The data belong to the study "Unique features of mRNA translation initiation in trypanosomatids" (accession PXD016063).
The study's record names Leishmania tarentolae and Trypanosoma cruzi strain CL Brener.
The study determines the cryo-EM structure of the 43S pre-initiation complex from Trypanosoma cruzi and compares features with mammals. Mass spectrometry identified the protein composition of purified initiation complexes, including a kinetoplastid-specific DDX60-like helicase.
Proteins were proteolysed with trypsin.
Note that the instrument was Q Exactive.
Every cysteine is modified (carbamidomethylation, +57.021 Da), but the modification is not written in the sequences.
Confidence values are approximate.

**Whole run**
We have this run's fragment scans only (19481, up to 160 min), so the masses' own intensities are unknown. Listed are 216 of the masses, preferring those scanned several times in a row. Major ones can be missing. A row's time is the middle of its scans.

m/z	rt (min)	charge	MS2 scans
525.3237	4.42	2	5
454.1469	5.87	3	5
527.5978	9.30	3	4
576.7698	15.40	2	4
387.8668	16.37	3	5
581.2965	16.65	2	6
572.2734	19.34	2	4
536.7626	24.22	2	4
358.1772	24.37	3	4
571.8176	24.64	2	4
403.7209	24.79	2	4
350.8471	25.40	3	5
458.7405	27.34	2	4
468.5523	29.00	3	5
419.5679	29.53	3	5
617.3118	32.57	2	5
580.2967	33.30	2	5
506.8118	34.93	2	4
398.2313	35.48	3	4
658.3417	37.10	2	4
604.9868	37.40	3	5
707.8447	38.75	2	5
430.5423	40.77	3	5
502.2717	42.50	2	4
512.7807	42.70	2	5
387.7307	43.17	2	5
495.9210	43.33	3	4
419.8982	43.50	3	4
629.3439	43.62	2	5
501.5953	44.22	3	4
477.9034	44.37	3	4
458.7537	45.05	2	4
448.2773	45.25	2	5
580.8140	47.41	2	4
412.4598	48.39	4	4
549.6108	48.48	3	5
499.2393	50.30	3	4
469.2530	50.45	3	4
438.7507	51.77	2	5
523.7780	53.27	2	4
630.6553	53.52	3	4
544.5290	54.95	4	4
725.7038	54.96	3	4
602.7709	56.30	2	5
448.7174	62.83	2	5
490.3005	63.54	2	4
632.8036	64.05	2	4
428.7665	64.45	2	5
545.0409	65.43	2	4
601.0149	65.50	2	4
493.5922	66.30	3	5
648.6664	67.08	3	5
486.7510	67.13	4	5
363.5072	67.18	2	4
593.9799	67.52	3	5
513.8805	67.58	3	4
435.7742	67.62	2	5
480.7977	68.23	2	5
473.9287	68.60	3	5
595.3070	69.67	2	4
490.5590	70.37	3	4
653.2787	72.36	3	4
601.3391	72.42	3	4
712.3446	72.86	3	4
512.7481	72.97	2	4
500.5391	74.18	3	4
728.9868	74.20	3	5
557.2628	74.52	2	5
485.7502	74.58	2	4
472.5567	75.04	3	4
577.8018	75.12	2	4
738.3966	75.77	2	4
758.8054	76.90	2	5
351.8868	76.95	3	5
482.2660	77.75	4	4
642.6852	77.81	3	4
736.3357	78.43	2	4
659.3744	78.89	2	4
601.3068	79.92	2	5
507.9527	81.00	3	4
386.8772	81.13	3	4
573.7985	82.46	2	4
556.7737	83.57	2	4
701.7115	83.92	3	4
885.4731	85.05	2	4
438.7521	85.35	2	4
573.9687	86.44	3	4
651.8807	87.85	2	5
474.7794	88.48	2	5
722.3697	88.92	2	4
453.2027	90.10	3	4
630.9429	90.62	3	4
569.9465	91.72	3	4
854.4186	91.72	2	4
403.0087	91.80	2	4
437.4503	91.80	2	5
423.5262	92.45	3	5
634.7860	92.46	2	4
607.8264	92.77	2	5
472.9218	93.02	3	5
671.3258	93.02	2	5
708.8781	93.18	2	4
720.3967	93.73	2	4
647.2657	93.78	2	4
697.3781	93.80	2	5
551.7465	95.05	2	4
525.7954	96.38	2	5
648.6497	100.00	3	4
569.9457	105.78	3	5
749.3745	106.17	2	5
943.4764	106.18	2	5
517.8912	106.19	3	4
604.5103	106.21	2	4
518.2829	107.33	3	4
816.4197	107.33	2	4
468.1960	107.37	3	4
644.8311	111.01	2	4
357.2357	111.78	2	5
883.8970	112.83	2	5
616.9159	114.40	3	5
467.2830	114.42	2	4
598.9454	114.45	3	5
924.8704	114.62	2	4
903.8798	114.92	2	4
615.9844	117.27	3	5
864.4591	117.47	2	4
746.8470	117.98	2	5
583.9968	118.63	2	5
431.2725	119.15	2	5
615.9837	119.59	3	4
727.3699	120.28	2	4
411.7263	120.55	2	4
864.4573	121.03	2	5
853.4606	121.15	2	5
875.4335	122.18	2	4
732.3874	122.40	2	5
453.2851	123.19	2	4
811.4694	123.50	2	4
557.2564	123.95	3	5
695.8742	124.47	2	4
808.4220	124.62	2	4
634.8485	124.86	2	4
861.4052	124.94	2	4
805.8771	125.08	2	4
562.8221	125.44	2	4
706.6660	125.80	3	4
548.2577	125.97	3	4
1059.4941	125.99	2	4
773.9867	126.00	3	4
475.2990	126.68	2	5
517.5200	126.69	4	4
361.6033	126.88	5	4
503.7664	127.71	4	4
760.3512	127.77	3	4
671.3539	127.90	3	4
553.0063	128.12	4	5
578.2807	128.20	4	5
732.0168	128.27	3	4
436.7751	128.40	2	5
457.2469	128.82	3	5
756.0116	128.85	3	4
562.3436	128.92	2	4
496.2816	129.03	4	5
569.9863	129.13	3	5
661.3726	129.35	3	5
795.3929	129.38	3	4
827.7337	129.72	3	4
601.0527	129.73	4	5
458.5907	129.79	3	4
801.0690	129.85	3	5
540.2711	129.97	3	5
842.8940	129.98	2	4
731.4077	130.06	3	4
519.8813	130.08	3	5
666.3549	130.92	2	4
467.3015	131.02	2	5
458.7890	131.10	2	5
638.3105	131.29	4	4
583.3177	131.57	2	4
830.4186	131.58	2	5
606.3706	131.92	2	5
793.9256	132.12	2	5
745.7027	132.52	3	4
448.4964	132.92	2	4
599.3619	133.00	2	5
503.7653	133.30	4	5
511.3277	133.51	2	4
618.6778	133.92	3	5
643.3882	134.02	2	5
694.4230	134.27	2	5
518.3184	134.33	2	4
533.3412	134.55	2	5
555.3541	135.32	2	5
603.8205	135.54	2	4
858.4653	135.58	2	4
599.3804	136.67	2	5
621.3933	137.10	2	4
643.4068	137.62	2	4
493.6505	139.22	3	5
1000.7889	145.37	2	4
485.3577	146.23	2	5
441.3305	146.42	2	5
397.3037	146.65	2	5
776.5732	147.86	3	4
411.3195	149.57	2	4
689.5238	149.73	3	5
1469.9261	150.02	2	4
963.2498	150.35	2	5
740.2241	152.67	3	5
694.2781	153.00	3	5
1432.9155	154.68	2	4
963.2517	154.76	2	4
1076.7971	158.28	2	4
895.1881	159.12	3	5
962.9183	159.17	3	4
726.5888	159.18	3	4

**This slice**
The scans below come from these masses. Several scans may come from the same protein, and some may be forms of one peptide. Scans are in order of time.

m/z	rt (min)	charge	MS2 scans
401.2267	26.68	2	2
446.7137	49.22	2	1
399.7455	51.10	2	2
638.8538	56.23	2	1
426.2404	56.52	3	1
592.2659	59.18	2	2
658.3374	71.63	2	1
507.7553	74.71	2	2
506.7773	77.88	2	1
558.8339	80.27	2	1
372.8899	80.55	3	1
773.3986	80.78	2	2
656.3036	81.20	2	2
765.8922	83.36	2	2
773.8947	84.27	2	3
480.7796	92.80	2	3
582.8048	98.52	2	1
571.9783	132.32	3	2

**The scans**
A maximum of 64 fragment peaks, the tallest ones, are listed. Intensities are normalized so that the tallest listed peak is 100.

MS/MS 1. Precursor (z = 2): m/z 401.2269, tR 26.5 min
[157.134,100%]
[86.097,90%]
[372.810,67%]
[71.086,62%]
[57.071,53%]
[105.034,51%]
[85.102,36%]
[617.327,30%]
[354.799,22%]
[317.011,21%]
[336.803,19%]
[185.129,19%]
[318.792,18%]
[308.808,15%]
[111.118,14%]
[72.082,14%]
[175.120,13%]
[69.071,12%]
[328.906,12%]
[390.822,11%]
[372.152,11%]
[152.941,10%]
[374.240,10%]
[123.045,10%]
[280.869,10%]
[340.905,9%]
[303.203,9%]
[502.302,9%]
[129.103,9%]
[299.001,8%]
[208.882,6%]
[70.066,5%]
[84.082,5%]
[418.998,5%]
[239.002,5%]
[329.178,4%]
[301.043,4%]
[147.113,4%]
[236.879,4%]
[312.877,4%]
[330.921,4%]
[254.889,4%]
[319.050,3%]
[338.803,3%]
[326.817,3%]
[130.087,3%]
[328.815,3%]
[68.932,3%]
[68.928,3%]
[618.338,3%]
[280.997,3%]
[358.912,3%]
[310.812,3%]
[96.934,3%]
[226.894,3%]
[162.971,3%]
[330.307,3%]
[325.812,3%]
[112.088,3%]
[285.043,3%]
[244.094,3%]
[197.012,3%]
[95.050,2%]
Sequences that fit:
1. ALDQAGVK, very strong, 98%
From: Polyadenylate-binding protein (Tc00.1047053508461.140, Q4E4V0, Trypanosoma cruzi)
What each peak is: 147.113 (y1+), 303.203 (y3+), 374.240 (y4+), 502.302 (y5+), 617.327 (y6+), 185.129 (b2+), 129.103 (y1-H2O+), 130.087 (y1-NH3+), 157.134 (a2+), 372.152 (internal DQAG), 72.082 (Imm-V), 84.082 (Imm-K-NH3), 86.097 (Imm-L/I)

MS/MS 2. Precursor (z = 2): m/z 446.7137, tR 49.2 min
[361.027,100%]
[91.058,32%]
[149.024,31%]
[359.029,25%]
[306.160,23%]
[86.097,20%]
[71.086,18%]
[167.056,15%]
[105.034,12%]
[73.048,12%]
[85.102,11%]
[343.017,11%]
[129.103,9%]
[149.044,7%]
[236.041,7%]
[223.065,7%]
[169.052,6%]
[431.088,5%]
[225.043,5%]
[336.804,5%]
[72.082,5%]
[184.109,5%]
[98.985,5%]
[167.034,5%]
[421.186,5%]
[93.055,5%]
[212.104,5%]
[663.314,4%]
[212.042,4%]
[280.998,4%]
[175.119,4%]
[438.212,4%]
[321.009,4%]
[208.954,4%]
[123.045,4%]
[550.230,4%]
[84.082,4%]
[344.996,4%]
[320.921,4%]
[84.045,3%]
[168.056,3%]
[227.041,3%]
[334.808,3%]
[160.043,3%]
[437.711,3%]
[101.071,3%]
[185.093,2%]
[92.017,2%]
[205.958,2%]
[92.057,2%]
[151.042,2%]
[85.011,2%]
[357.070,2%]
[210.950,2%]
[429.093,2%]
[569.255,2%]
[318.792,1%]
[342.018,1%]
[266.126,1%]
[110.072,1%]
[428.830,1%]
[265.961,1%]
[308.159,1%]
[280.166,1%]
Sequences that fit:
1. QTLEDMR, strong, 85%
2. other, very weak, 15%
From: Polyadenylate-binding protein (Tc00.1047053508461.140, Q4E4V0, Trypanosoma cruzi)
What each peak is: 175.119 (y1+), 306.160 (y2+), 421.186 (y3+), 550.230 (y4+), 663.314 (y5+), 212.104 (b2-H2O+), 569.255 (b5-H2O+), 101.071 (a1+), 437.711 (precursor-H2O++), 84.045 (Imm-E-H2O), 86.097 (Imm-L/I)

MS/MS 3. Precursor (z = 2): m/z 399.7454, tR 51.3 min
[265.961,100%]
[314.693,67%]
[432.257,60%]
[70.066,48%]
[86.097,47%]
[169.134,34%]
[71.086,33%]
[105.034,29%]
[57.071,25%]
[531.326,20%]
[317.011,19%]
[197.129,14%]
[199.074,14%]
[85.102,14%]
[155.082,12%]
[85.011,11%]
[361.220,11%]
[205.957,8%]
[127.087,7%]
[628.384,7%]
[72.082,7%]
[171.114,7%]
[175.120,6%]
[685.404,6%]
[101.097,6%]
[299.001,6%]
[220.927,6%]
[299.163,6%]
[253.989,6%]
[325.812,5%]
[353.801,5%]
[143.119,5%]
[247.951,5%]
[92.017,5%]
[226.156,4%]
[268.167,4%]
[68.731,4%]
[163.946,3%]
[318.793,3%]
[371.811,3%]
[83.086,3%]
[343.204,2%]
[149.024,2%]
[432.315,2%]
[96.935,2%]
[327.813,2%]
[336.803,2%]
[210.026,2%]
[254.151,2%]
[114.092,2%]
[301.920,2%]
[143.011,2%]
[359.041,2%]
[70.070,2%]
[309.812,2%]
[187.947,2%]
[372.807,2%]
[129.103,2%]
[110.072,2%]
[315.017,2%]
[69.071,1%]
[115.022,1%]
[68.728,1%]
Sequences that fit:
1. LGPVASVR, very strong, 99%
From: Polyadenylate-binding protein (Tc00.1047053508461.140, Q4E4V0, Trypanosoma cruzi)
What each peak is: 175.120 (y1+), 361.220 (y3+), 432.257 (y4+), 531.326 (y5+), 628.384 (y6+), 314.693 (y6++), 685.404 (y7+), 343.204 (y7++), 171.114 (b2+), 268.167 (b3+), 143.119 (a2+), 127.087 (internal GP-CO), 155.082 (internal GP), 169.134 (internal PV-CO), 197.129 (internal PV), 254.151 (internal GPV), 70.066 (Imm-P), 72.082 (Imm-V), 86.097 (Imm-L/I)

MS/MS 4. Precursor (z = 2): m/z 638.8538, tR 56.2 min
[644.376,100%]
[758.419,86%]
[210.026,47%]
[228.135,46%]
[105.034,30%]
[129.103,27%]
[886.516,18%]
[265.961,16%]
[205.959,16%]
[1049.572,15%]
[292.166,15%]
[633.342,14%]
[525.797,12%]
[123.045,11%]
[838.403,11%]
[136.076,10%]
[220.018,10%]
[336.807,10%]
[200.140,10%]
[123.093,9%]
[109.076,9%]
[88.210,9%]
Sequences that fit:
1. LNYKNPATISR, strong, 90%
From: Putative Mitochondrial ribosomal protein S18 (C3747_57g66, A0A2V2WV26, Trypanosoma cruzi)
What each peak is: 644.376 (y6+), 758.419 (y7+), 886.516 (y8+), 1049.572 (y9+), 228.135 (b2+), 633.342 (b5+), 200.140 (a2+), 292.166 (internal YK), 136.076 (Imm-Y)

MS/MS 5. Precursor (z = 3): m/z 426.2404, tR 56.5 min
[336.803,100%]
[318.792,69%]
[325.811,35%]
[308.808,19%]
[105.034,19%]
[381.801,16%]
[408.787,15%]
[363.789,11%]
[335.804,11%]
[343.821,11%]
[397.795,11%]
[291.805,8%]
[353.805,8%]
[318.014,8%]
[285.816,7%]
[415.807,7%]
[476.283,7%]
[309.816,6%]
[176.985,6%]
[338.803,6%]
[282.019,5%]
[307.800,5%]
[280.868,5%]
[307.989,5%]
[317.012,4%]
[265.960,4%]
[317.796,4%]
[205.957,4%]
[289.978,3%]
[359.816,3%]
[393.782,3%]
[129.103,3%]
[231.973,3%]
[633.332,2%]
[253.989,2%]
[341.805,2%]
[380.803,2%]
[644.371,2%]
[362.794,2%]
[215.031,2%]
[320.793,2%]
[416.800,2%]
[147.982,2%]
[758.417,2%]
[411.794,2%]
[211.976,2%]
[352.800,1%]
The same neutral mass as scan 4, at another charge and at about the same time. Shared peaks include that scan's b5+, y6+ and y7+.
Sequences that fit:
1. LNYKNPATISR, strong, 90%
From: Putative Mitochondrial ribosomal protein S18 (C3747_57g66, A0A2V2WV26, Trypanosoma cruzi)
What each peak is: 476.283 (y4+), 644.371 (y6+), 758.417 (y7+), 633.332 (b5+)

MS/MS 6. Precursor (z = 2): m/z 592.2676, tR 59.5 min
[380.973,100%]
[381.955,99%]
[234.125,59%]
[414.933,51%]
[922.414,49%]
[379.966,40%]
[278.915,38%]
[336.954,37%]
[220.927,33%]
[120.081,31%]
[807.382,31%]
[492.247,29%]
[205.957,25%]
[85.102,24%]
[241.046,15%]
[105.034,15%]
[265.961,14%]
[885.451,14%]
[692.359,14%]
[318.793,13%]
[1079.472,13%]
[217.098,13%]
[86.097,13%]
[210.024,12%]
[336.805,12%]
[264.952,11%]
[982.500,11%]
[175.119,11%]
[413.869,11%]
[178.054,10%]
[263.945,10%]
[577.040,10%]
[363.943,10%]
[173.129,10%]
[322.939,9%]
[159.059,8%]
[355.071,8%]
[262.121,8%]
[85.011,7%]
Sequences that fit:
1. NFDDTVTSER, very strong, 99%
From: Polyadenylate-binding protein (Tc00.1047053508461.140, Q4E4V0, Trypanosoma cruzi)
What each peak is: 175.119 (y1+), 492.247 (y4+), 692.359 (y6+), 807.382 (y7+), 922.414 (y8+), 262.121 (b2+), 234.125 (a2+), 120.081 (Imm-F)

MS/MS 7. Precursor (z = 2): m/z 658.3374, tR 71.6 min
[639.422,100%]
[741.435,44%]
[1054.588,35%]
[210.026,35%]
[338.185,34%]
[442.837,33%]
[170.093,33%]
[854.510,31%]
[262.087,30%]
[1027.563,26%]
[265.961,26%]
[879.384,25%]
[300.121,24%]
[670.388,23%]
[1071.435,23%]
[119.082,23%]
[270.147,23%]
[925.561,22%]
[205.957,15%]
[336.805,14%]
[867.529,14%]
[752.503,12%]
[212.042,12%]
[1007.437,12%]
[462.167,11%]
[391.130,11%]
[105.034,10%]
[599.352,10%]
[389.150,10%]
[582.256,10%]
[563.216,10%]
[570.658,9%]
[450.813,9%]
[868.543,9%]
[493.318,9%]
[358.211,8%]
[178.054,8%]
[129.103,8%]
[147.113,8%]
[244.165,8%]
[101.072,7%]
Sequences that fit:
1. TCEALAAAVANPK, very strong, 99%
From: Uncharacterized protein (Tc00.1047053507681.70, Q4DW44, Trypanosoma cruzi)
What each peak is: 147.113 (y1+), 244.165 (y2+), 358.211 (y3+), 599.352 (y6+), 670.388 (y7+), 741.435 (y8+), 854.510 (y9+), 925.561 (y10+), 1054.588 (y11+), 262.087 (b2+), 391.130 (b3+), 462.167 (b4+), 129.103 (y1-H2O+)
Probable co-eluting peptide: SSICDIPPKGLK, charge 2, m/z 657.86; its peaks: 563.216 (b5+), 639.422 (y6+), 752.503 (y7+), 867.529 (y8+), 1027.563 (y9+)

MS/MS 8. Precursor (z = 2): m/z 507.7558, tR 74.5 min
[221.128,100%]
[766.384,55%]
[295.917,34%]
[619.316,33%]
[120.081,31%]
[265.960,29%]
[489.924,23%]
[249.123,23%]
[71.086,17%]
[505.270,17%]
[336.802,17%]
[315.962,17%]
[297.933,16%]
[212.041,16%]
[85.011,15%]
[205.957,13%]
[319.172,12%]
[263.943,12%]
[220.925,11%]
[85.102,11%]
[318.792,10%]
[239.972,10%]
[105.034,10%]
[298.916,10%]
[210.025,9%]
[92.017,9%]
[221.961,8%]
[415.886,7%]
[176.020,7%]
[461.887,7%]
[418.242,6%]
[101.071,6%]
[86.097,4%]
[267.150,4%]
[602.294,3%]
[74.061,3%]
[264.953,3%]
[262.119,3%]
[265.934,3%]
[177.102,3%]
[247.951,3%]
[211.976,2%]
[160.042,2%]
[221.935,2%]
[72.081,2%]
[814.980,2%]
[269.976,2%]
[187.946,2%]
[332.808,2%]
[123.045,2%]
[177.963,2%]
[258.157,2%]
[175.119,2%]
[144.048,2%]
Sequences that fit:
1. TFFNSVGSR, very strong, 99%
From: Uncharacterized protein (Tc00.1047053507681.70, Q4DW44, Trypanosoma cruzi)
What each peak is: 175.119 (y1+), 319.172 (y3+), 418.242 (y4+), 505.270 (y5+), 619.316 (y6+), 766.384 (y7+), 249.123 (b2+), 602.294 (y6-NH3+), 74.061 (a1+), 221.128 (a2+), 262.119 (internal FN), 72.081 (Imm-V), 120.081 (Imm-F)

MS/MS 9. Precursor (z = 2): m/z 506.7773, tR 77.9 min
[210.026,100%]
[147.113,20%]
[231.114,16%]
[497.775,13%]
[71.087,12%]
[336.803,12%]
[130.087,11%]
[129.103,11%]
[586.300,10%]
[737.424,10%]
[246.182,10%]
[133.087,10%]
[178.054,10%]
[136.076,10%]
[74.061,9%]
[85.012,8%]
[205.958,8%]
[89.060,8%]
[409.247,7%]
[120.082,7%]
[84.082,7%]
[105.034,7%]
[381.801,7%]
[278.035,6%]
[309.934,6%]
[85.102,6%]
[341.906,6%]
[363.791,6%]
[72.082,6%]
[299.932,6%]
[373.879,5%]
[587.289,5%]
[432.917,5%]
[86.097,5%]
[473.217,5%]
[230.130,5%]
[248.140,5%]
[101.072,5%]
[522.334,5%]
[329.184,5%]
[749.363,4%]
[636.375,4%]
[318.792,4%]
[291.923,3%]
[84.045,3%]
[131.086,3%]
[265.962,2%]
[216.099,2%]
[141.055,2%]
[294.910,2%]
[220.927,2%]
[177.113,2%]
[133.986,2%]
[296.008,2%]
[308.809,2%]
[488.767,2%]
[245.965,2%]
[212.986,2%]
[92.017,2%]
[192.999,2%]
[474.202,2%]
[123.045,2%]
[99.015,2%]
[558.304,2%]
Sequences that fit:
1. QFTNLYVK, very strong, 99%
From: Polyadenylate-binding protein (Tc00.1047053508461.140, Q4E4V0, Trypanosoma cruzi)
What each peak is: 147.113 (y1+), 246.182 (y2+), 409.247 (y3+), 522.334 (y4+), 636.375 (y5+), 737.424 (y6+), 129.103 (y1-H2O+), 130.087 (y1-NH3+), 473.217 (b4-H2O+), 474.202 (b4-NH3+), 586.300 (b5-H2O+), 587.289 (b5-NH3+), 749.363 (b6-H2O+), 101.072 (a1+), 248.140 (a2+), 497.775 (precursor-H2O++), 329.184 (internal TNL), 72.082 (Imm-V), 74.061 (Imm-T), 84.045 (Imm-Q-NH3), 84.082 (Imm-K-NH3), 86.097 (Imm-L/I), 120.082 (Imm-F), 136.076 (Imm-Y)

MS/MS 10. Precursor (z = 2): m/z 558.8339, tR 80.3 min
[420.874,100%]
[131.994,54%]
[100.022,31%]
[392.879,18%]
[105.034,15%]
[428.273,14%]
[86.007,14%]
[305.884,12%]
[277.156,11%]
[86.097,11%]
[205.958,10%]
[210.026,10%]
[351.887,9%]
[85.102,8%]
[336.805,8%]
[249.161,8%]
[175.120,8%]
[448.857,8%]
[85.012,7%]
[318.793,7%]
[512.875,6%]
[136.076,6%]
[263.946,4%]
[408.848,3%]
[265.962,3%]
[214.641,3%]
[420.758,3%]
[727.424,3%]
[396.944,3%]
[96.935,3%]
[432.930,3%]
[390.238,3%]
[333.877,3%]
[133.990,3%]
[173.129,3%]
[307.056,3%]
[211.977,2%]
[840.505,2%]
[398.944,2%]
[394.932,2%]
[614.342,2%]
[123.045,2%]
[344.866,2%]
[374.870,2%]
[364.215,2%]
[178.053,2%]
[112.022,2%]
Sequences that fit:
1. YLLIADPRR, strong, 90%
From: 40S ribosomal protein S16, putative (Tc00.1047053503899.20, Q4DEK4, Trypanosoma cruzi)
What each peak is: 175.120 (y1+), 428.273 (y3+), 614.342 (y5+), 727.424 (y6+), 364.215 (y6++), 840.505 (y7+), 420.758 (y7++), 277.156 (b2+), 390.238 (b3+), 249.161 (a2+), 86.097 (Imm-L/I), 136.076 (Imm-Y)

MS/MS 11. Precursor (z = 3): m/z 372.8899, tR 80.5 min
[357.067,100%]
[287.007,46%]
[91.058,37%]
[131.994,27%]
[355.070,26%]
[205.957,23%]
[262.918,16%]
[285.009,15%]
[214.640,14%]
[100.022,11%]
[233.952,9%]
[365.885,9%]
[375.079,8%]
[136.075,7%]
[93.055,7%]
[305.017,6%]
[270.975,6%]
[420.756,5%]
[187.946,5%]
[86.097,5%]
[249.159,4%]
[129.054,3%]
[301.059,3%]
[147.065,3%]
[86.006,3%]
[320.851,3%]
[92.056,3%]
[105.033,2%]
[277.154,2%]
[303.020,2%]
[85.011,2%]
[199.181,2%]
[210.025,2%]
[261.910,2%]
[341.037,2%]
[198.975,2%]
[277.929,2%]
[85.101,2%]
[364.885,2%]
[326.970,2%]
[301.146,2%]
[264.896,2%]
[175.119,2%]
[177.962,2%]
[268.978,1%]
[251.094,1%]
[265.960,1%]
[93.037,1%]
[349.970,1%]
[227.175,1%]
Same neutral mass as scan 10, at another charge and at about the same time. Recurring here: scan 10's b2+, y1+ and y7++.
Sequences that fit:
1. YLLIADPRR, moderate, 75%
2. other, very weak, 25%
From: 40S ribosomal protein S16, putative (Tc00.1047053503899.20, Q4DEK4, Trypanosoma cruzi), if the peptide is right
What each peak is: 175.119 (y1+), 214.640 (y3++), 420.756 (y7++), 277.154 (b2+), 249.159 (a2+), 86.097 (Imm-L/I), 136.075 (Imm-Y)

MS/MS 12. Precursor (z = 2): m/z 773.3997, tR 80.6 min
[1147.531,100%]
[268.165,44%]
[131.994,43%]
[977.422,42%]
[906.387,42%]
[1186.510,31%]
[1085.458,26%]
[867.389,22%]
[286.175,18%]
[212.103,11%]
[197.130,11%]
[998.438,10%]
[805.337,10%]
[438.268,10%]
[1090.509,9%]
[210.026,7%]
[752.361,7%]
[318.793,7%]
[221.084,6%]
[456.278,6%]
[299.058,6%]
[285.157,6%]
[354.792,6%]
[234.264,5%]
Sequences that fit:
1. LTAIGLATNENGESR, strong, 90%
From: Polyadenylate-binding protein (Tc00.1047053508461.140, Q4E4V0, Trypanosoma cruzi)
What each peak is: 805.337 (y7+), 906.387 (y8+), 977.422 (y9+), 1090.509 (y10+), 1147.531 (y11+), 286.175 (b3+), 456.278 (b5+), 197.130 (b2-H2O+), 268.165 (b3-H2O+), 438.268 (b5-H2O+)
Probable co-eluting peptide: ATGMTSMDNYVNSR, charge 2, m/z 773.84; its peaks: 752.361 (y6+), 867.389 (y7+), 998.438 (y8+), 1085.458 (y9+), 1186.510 (y10+)

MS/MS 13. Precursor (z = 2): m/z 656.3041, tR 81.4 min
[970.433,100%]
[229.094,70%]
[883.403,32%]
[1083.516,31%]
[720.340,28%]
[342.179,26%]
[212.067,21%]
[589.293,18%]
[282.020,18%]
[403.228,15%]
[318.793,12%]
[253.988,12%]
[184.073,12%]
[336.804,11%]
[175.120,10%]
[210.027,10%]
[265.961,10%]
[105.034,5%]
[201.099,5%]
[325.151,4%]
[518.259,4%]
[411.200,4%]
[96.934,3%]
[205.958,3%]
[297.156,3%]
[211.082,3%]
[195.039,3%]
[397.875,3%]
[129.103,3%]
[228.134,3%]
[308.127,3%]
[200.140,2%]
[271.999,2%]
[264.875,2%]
Sequences that fit:
1. NNISYMADVER, very strong, 99%
From: Putative Mitochondrial ribosomal protein S18 (C3747_57g66, A0A2V2WV26, Trypanosoma cruzi)
What each peak is: 175.120 (y1+), 403.228 (y3+), 518.259 (y4+), 589.293 (y5+), 720.340 (y6+), 883.403 (y7+), 970.433 (y8+), 1083.516 (y9+), 229.094 (b2+), 342.179 (b3+), 211.082 (b2-H2O+), 212.067 (b2-NH3+), 325.151 (b3-NH3+), 411.200 (b4-H2O+), 201.099 (a2+), 200.140 (internal NI-CO), 228.134 (internal NI)

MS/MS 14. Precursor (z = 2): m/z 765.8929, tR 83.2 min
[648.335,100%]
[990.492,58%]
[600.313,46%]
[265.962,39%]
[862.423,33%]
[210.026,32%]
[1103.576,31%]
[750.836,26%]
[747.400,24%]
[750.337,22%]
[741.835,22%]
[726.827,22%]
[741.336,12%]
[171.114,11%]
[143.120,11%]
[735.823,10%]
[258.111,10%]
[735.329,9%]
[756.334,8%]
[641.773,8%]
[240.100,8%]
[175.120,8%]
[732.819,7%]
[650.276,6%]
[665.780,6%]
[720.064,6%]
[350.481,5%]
Sequences that fit:
1. GLEQLQDVPTSTSR, very strong, 99%
From: Uncharacterized protein (Tc00.1047053507681.70, Q4DW44, Trypanosoma cruzi)
What each peak is: 175.120 (y1+), 648.335 (y6+), 747.400 (y7+), 990.492 (y9+), 1103.576 (y10+), 171.114 (b2+), 143.120 (a2+), 240.100 (internal EQ-H2O), 258.111 (internal EQ)

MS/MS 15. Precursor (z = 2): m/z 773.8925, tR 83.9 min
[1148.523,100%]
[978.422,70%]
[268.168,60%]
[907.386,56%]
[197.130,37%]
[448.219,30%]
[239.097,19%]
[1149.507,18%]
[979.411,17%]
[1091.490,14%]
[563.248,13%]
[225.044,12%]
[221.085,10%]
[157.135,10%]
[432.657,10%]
Against scan 12, this peptide measures about 0.99 Da heavier. Moved by the same mass: that scan's y8+ to 907.386, y9+ to 978.422, y11+ to 1148.523.
Sequences that fit:
1. LTAIGLATNEN(deam)GESR, strong, 90%
From: Polyadenylate-binding protein (Tc00.1047053508461.140, Q4E4V0, Trypanosoma cruzi)
What each peak is: 448.219 (y4+), 563.248 (y5+), 907.386 (y8+), 978.422 (y9+), 1148.523 (y11+), 197.130 (b2-H2O+), 268.168 (b3-H2O+)

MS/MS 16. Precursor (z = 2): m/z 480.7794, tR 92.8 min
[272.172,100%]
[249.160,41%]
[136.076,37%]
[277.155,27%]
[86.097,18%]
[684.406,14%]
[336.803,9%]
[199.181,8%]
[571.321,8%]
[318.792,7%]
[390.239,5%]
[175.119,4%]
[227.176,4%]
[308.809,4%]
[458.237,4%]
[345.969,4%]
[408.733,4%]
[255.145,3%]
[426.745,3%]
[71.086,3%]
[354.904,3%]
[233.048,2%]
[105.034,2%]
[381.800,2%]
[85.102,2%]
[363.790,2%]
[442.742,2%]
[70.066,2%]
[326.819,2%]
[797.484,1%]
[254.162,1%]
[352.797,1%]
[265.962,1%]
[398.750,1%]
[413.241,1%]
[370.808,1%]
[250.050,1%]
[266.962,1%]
Against scan 10, the neutral mass is about 156.11 Da lighter. Recurring here: that scan's b2+, b3+ and y1+. Moved by the same mass: scan 10's y5+ to 458.237 (y4+ here), y6+ to 571.321 (y5+ here), y7+ to 684.406 (y6+ here).
Sequences that fit:
1. YLLIADPR, very strong, 99%
From: 40S ribosomal protein S16, putative (Tc00.1047053503899.20, Q4DEK4, Trypanosoma cruzi)
What each peak is: 175.119 (y1+), 272.172 (y2+), 458.237 (y4+), 571.321 (y5+), 684.406 (y6+), 797.484 (y7+), 277.155 (b2+), 390.239 (b3+), 254.162 (y2-H2O+), 255.145 (y2-NH3+), 249.160 (a2+), 199.181 (internal LL-CO), 227.176 (internal LL), 413.241 (internal LIAD), 70.066 (Imm-P), 86.097 (Imm-L/I), 136.076 (Imm-Y)

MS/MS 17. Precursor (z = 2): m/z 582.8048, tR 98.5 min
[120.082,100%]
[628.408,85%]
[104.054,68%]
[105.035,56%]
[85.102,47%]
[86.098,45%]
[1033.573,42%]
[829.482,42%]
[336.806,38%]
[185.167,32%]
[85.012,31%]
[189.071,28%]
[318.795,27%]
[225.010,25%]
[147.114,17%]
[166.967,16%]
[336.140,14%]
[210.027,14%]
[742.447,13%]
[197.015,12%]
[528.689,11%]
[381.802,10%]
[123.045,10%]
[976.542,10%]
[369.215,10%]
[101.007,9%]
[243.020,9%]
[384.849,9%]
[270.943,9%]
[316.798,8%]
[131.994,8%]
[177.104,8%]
Sequences that fit:
1. MGFSNPTLGIK, strong, 90%
From: Putative Mitochondrial ribosomal protein S18 (C3747_57g66, A0A2V2WV26, Trypanosoma cruzi)
What each peak is: 147.114 (y1+), 628.408 (y6+), 742.447 (y7+), 829.482 (y8+), 976.542 (y9+), 1033.573 (y10+), 189.071 (b2+), 336.140 (b3+), 369.215 (internal PTLG), 86.098 (Imm-L/I), 104.054 (Imm-M), 120.082 (Imm-F)

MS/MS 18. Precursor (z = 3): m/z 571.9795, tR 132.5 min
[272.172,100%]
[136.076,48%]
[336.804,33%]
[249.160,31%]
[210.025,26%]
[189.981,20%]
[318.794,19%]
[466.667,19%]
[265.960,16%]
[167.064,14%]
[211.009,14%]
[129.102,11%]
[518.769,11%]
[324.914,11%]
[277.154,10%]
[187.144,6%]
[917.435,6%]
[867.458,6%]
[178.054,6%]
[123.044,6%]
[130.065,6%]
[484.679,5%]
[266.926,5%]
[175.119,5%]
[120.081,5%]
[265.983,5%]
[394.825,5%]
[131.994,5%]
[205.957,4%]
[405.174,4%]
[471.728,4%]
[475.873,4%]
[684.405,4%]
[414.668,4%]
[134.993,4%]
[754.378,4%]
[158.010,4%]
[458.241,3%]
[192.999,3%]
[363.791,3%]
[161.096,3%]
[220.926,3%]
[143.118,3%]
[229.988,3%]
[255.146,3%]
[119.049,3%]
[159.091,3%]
Compared with scan 16, this peptide measures about 753.37 Da heavier. Recurring here: that scan's b2+, y1+, y2+, y4+ and y6+.
Sequences that fit:
1. YLAYDKYLLIADPR, very strong, 99%
From: 40S ribosomal protein S16, putative (Tc00.1047053503899.20, Q4DEK4, Trypanosoma cruzi)
What each peak is: 175.119 (y1+), 272.172 (y2+), 458.241 (y4+), 684.405 (y6+), 277.154 (b2+), 754.378 (b6+), 917.435 (b7+), 255.146 (y2-NH3+), 249.160 (a2+), 136.076 (Imm-Y)

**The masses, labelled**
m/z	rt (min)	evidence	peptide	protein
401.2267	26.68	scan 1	ALDQAGVK	Polyadenylate-binding protein (Q4E4V0)
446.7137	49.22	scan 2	QTLEDMR	Polyadenylate-binding protein (Q4E4V0)
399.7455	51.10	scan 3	LGPVASVR	Polyadenylate-binding protein (Q4E4V0)
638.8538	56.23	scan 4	LNYKNPATISR	Putative Mitochondrial ribosomal protein S18 (A0A2V2WV26)
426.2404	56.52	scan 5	LNYKNPATISR	Putative Mitochondrial ribosomal protein S18 (A0A2V2WV26)
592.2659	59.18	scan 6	NFDDTVTSER	Polyadenylate-binding protein (Q4E4V0)
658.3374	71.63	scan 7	TCEALAAAVANPK	Uncharacterized protein (Q4DW44)
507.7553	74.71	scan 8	TFFNSVGSR	Uncharacterized protein (Q4DW44)
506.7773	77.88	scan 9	QFTNLYVK	Polyadenylate-binding protein (Q4E4V0)
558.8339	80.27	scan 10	YLLIADPRR	40S ribosomal protein S16, putative (Q4DEK4)
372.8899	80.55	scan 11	YLLIADPRR (uncertain)	40S ribosomal protein S16, putative (Q4DEK4), if the peptide is right
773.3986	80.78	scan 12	LTAIGLATNENGESR	Polyadenylate-binding protein (Q4E4V0)
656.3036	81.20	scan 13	NNISYMADVER	Putative Mitochondrial ribosomal protein S18 (A0A2V2WV26)
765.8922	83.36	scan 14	GLEQLQDVPTSTSR	Uncharacterized protein (Q4DW44)
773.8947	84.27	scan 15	LTAIGLATNEN(deam)GESR	Polyadenylate-binding protein (Q4E4V0)
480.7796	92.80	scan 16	YLLIADPR	40S ribosomal protein S16, putative (Q4DEK4)
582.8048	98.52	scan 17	MGFSNPTLGIK	Putative Mitochondrial ribosomal protein S18 (A0A2V2WV26)
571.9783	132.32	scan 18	YLAYDKYLLIADPR	40S ribosomal protein S16, putative (Q4DEK4)

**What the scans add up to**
- Scans 1, 2, 3, 6, 9, 12 and 15: 6 peptides of Polyadenylate-binding protein (Tc00.1047053508461.140, Q4E4V0, Trypanosoma cruzi). These scans cover residues 32-39, 66-73, 122-136, 182-189, 294-303 and 373-379 of its 550 residues.
- Scans 4, 5, 13 and 17: 3 peptides of Putative Mitochondrial ribosomal protein S18 (C3747_57g66, A0A2V2WV26, Trypanosoma cruzi). These scans cover residues 124-134, 265-275 and 307-317 of its 319 residues.
- Scans 7, 8 and 14: 3 peptides of Uncharacterized protein (Tc00.1047053507681.70, Q4DW44, Trypanosoma cruzi). These scans cover residues 28-41, 212-224 and 317-325 of its 341 residues.
- Scans 10, 16 and 18: 3 peptides of 40S ribosomal protein S16, putative (Tc00.1047053503899.20, Q4DEK4, Trypanosoma cruzi). These scans cover residues 115-129 of its 149 residues. Scan 11 may belong here too.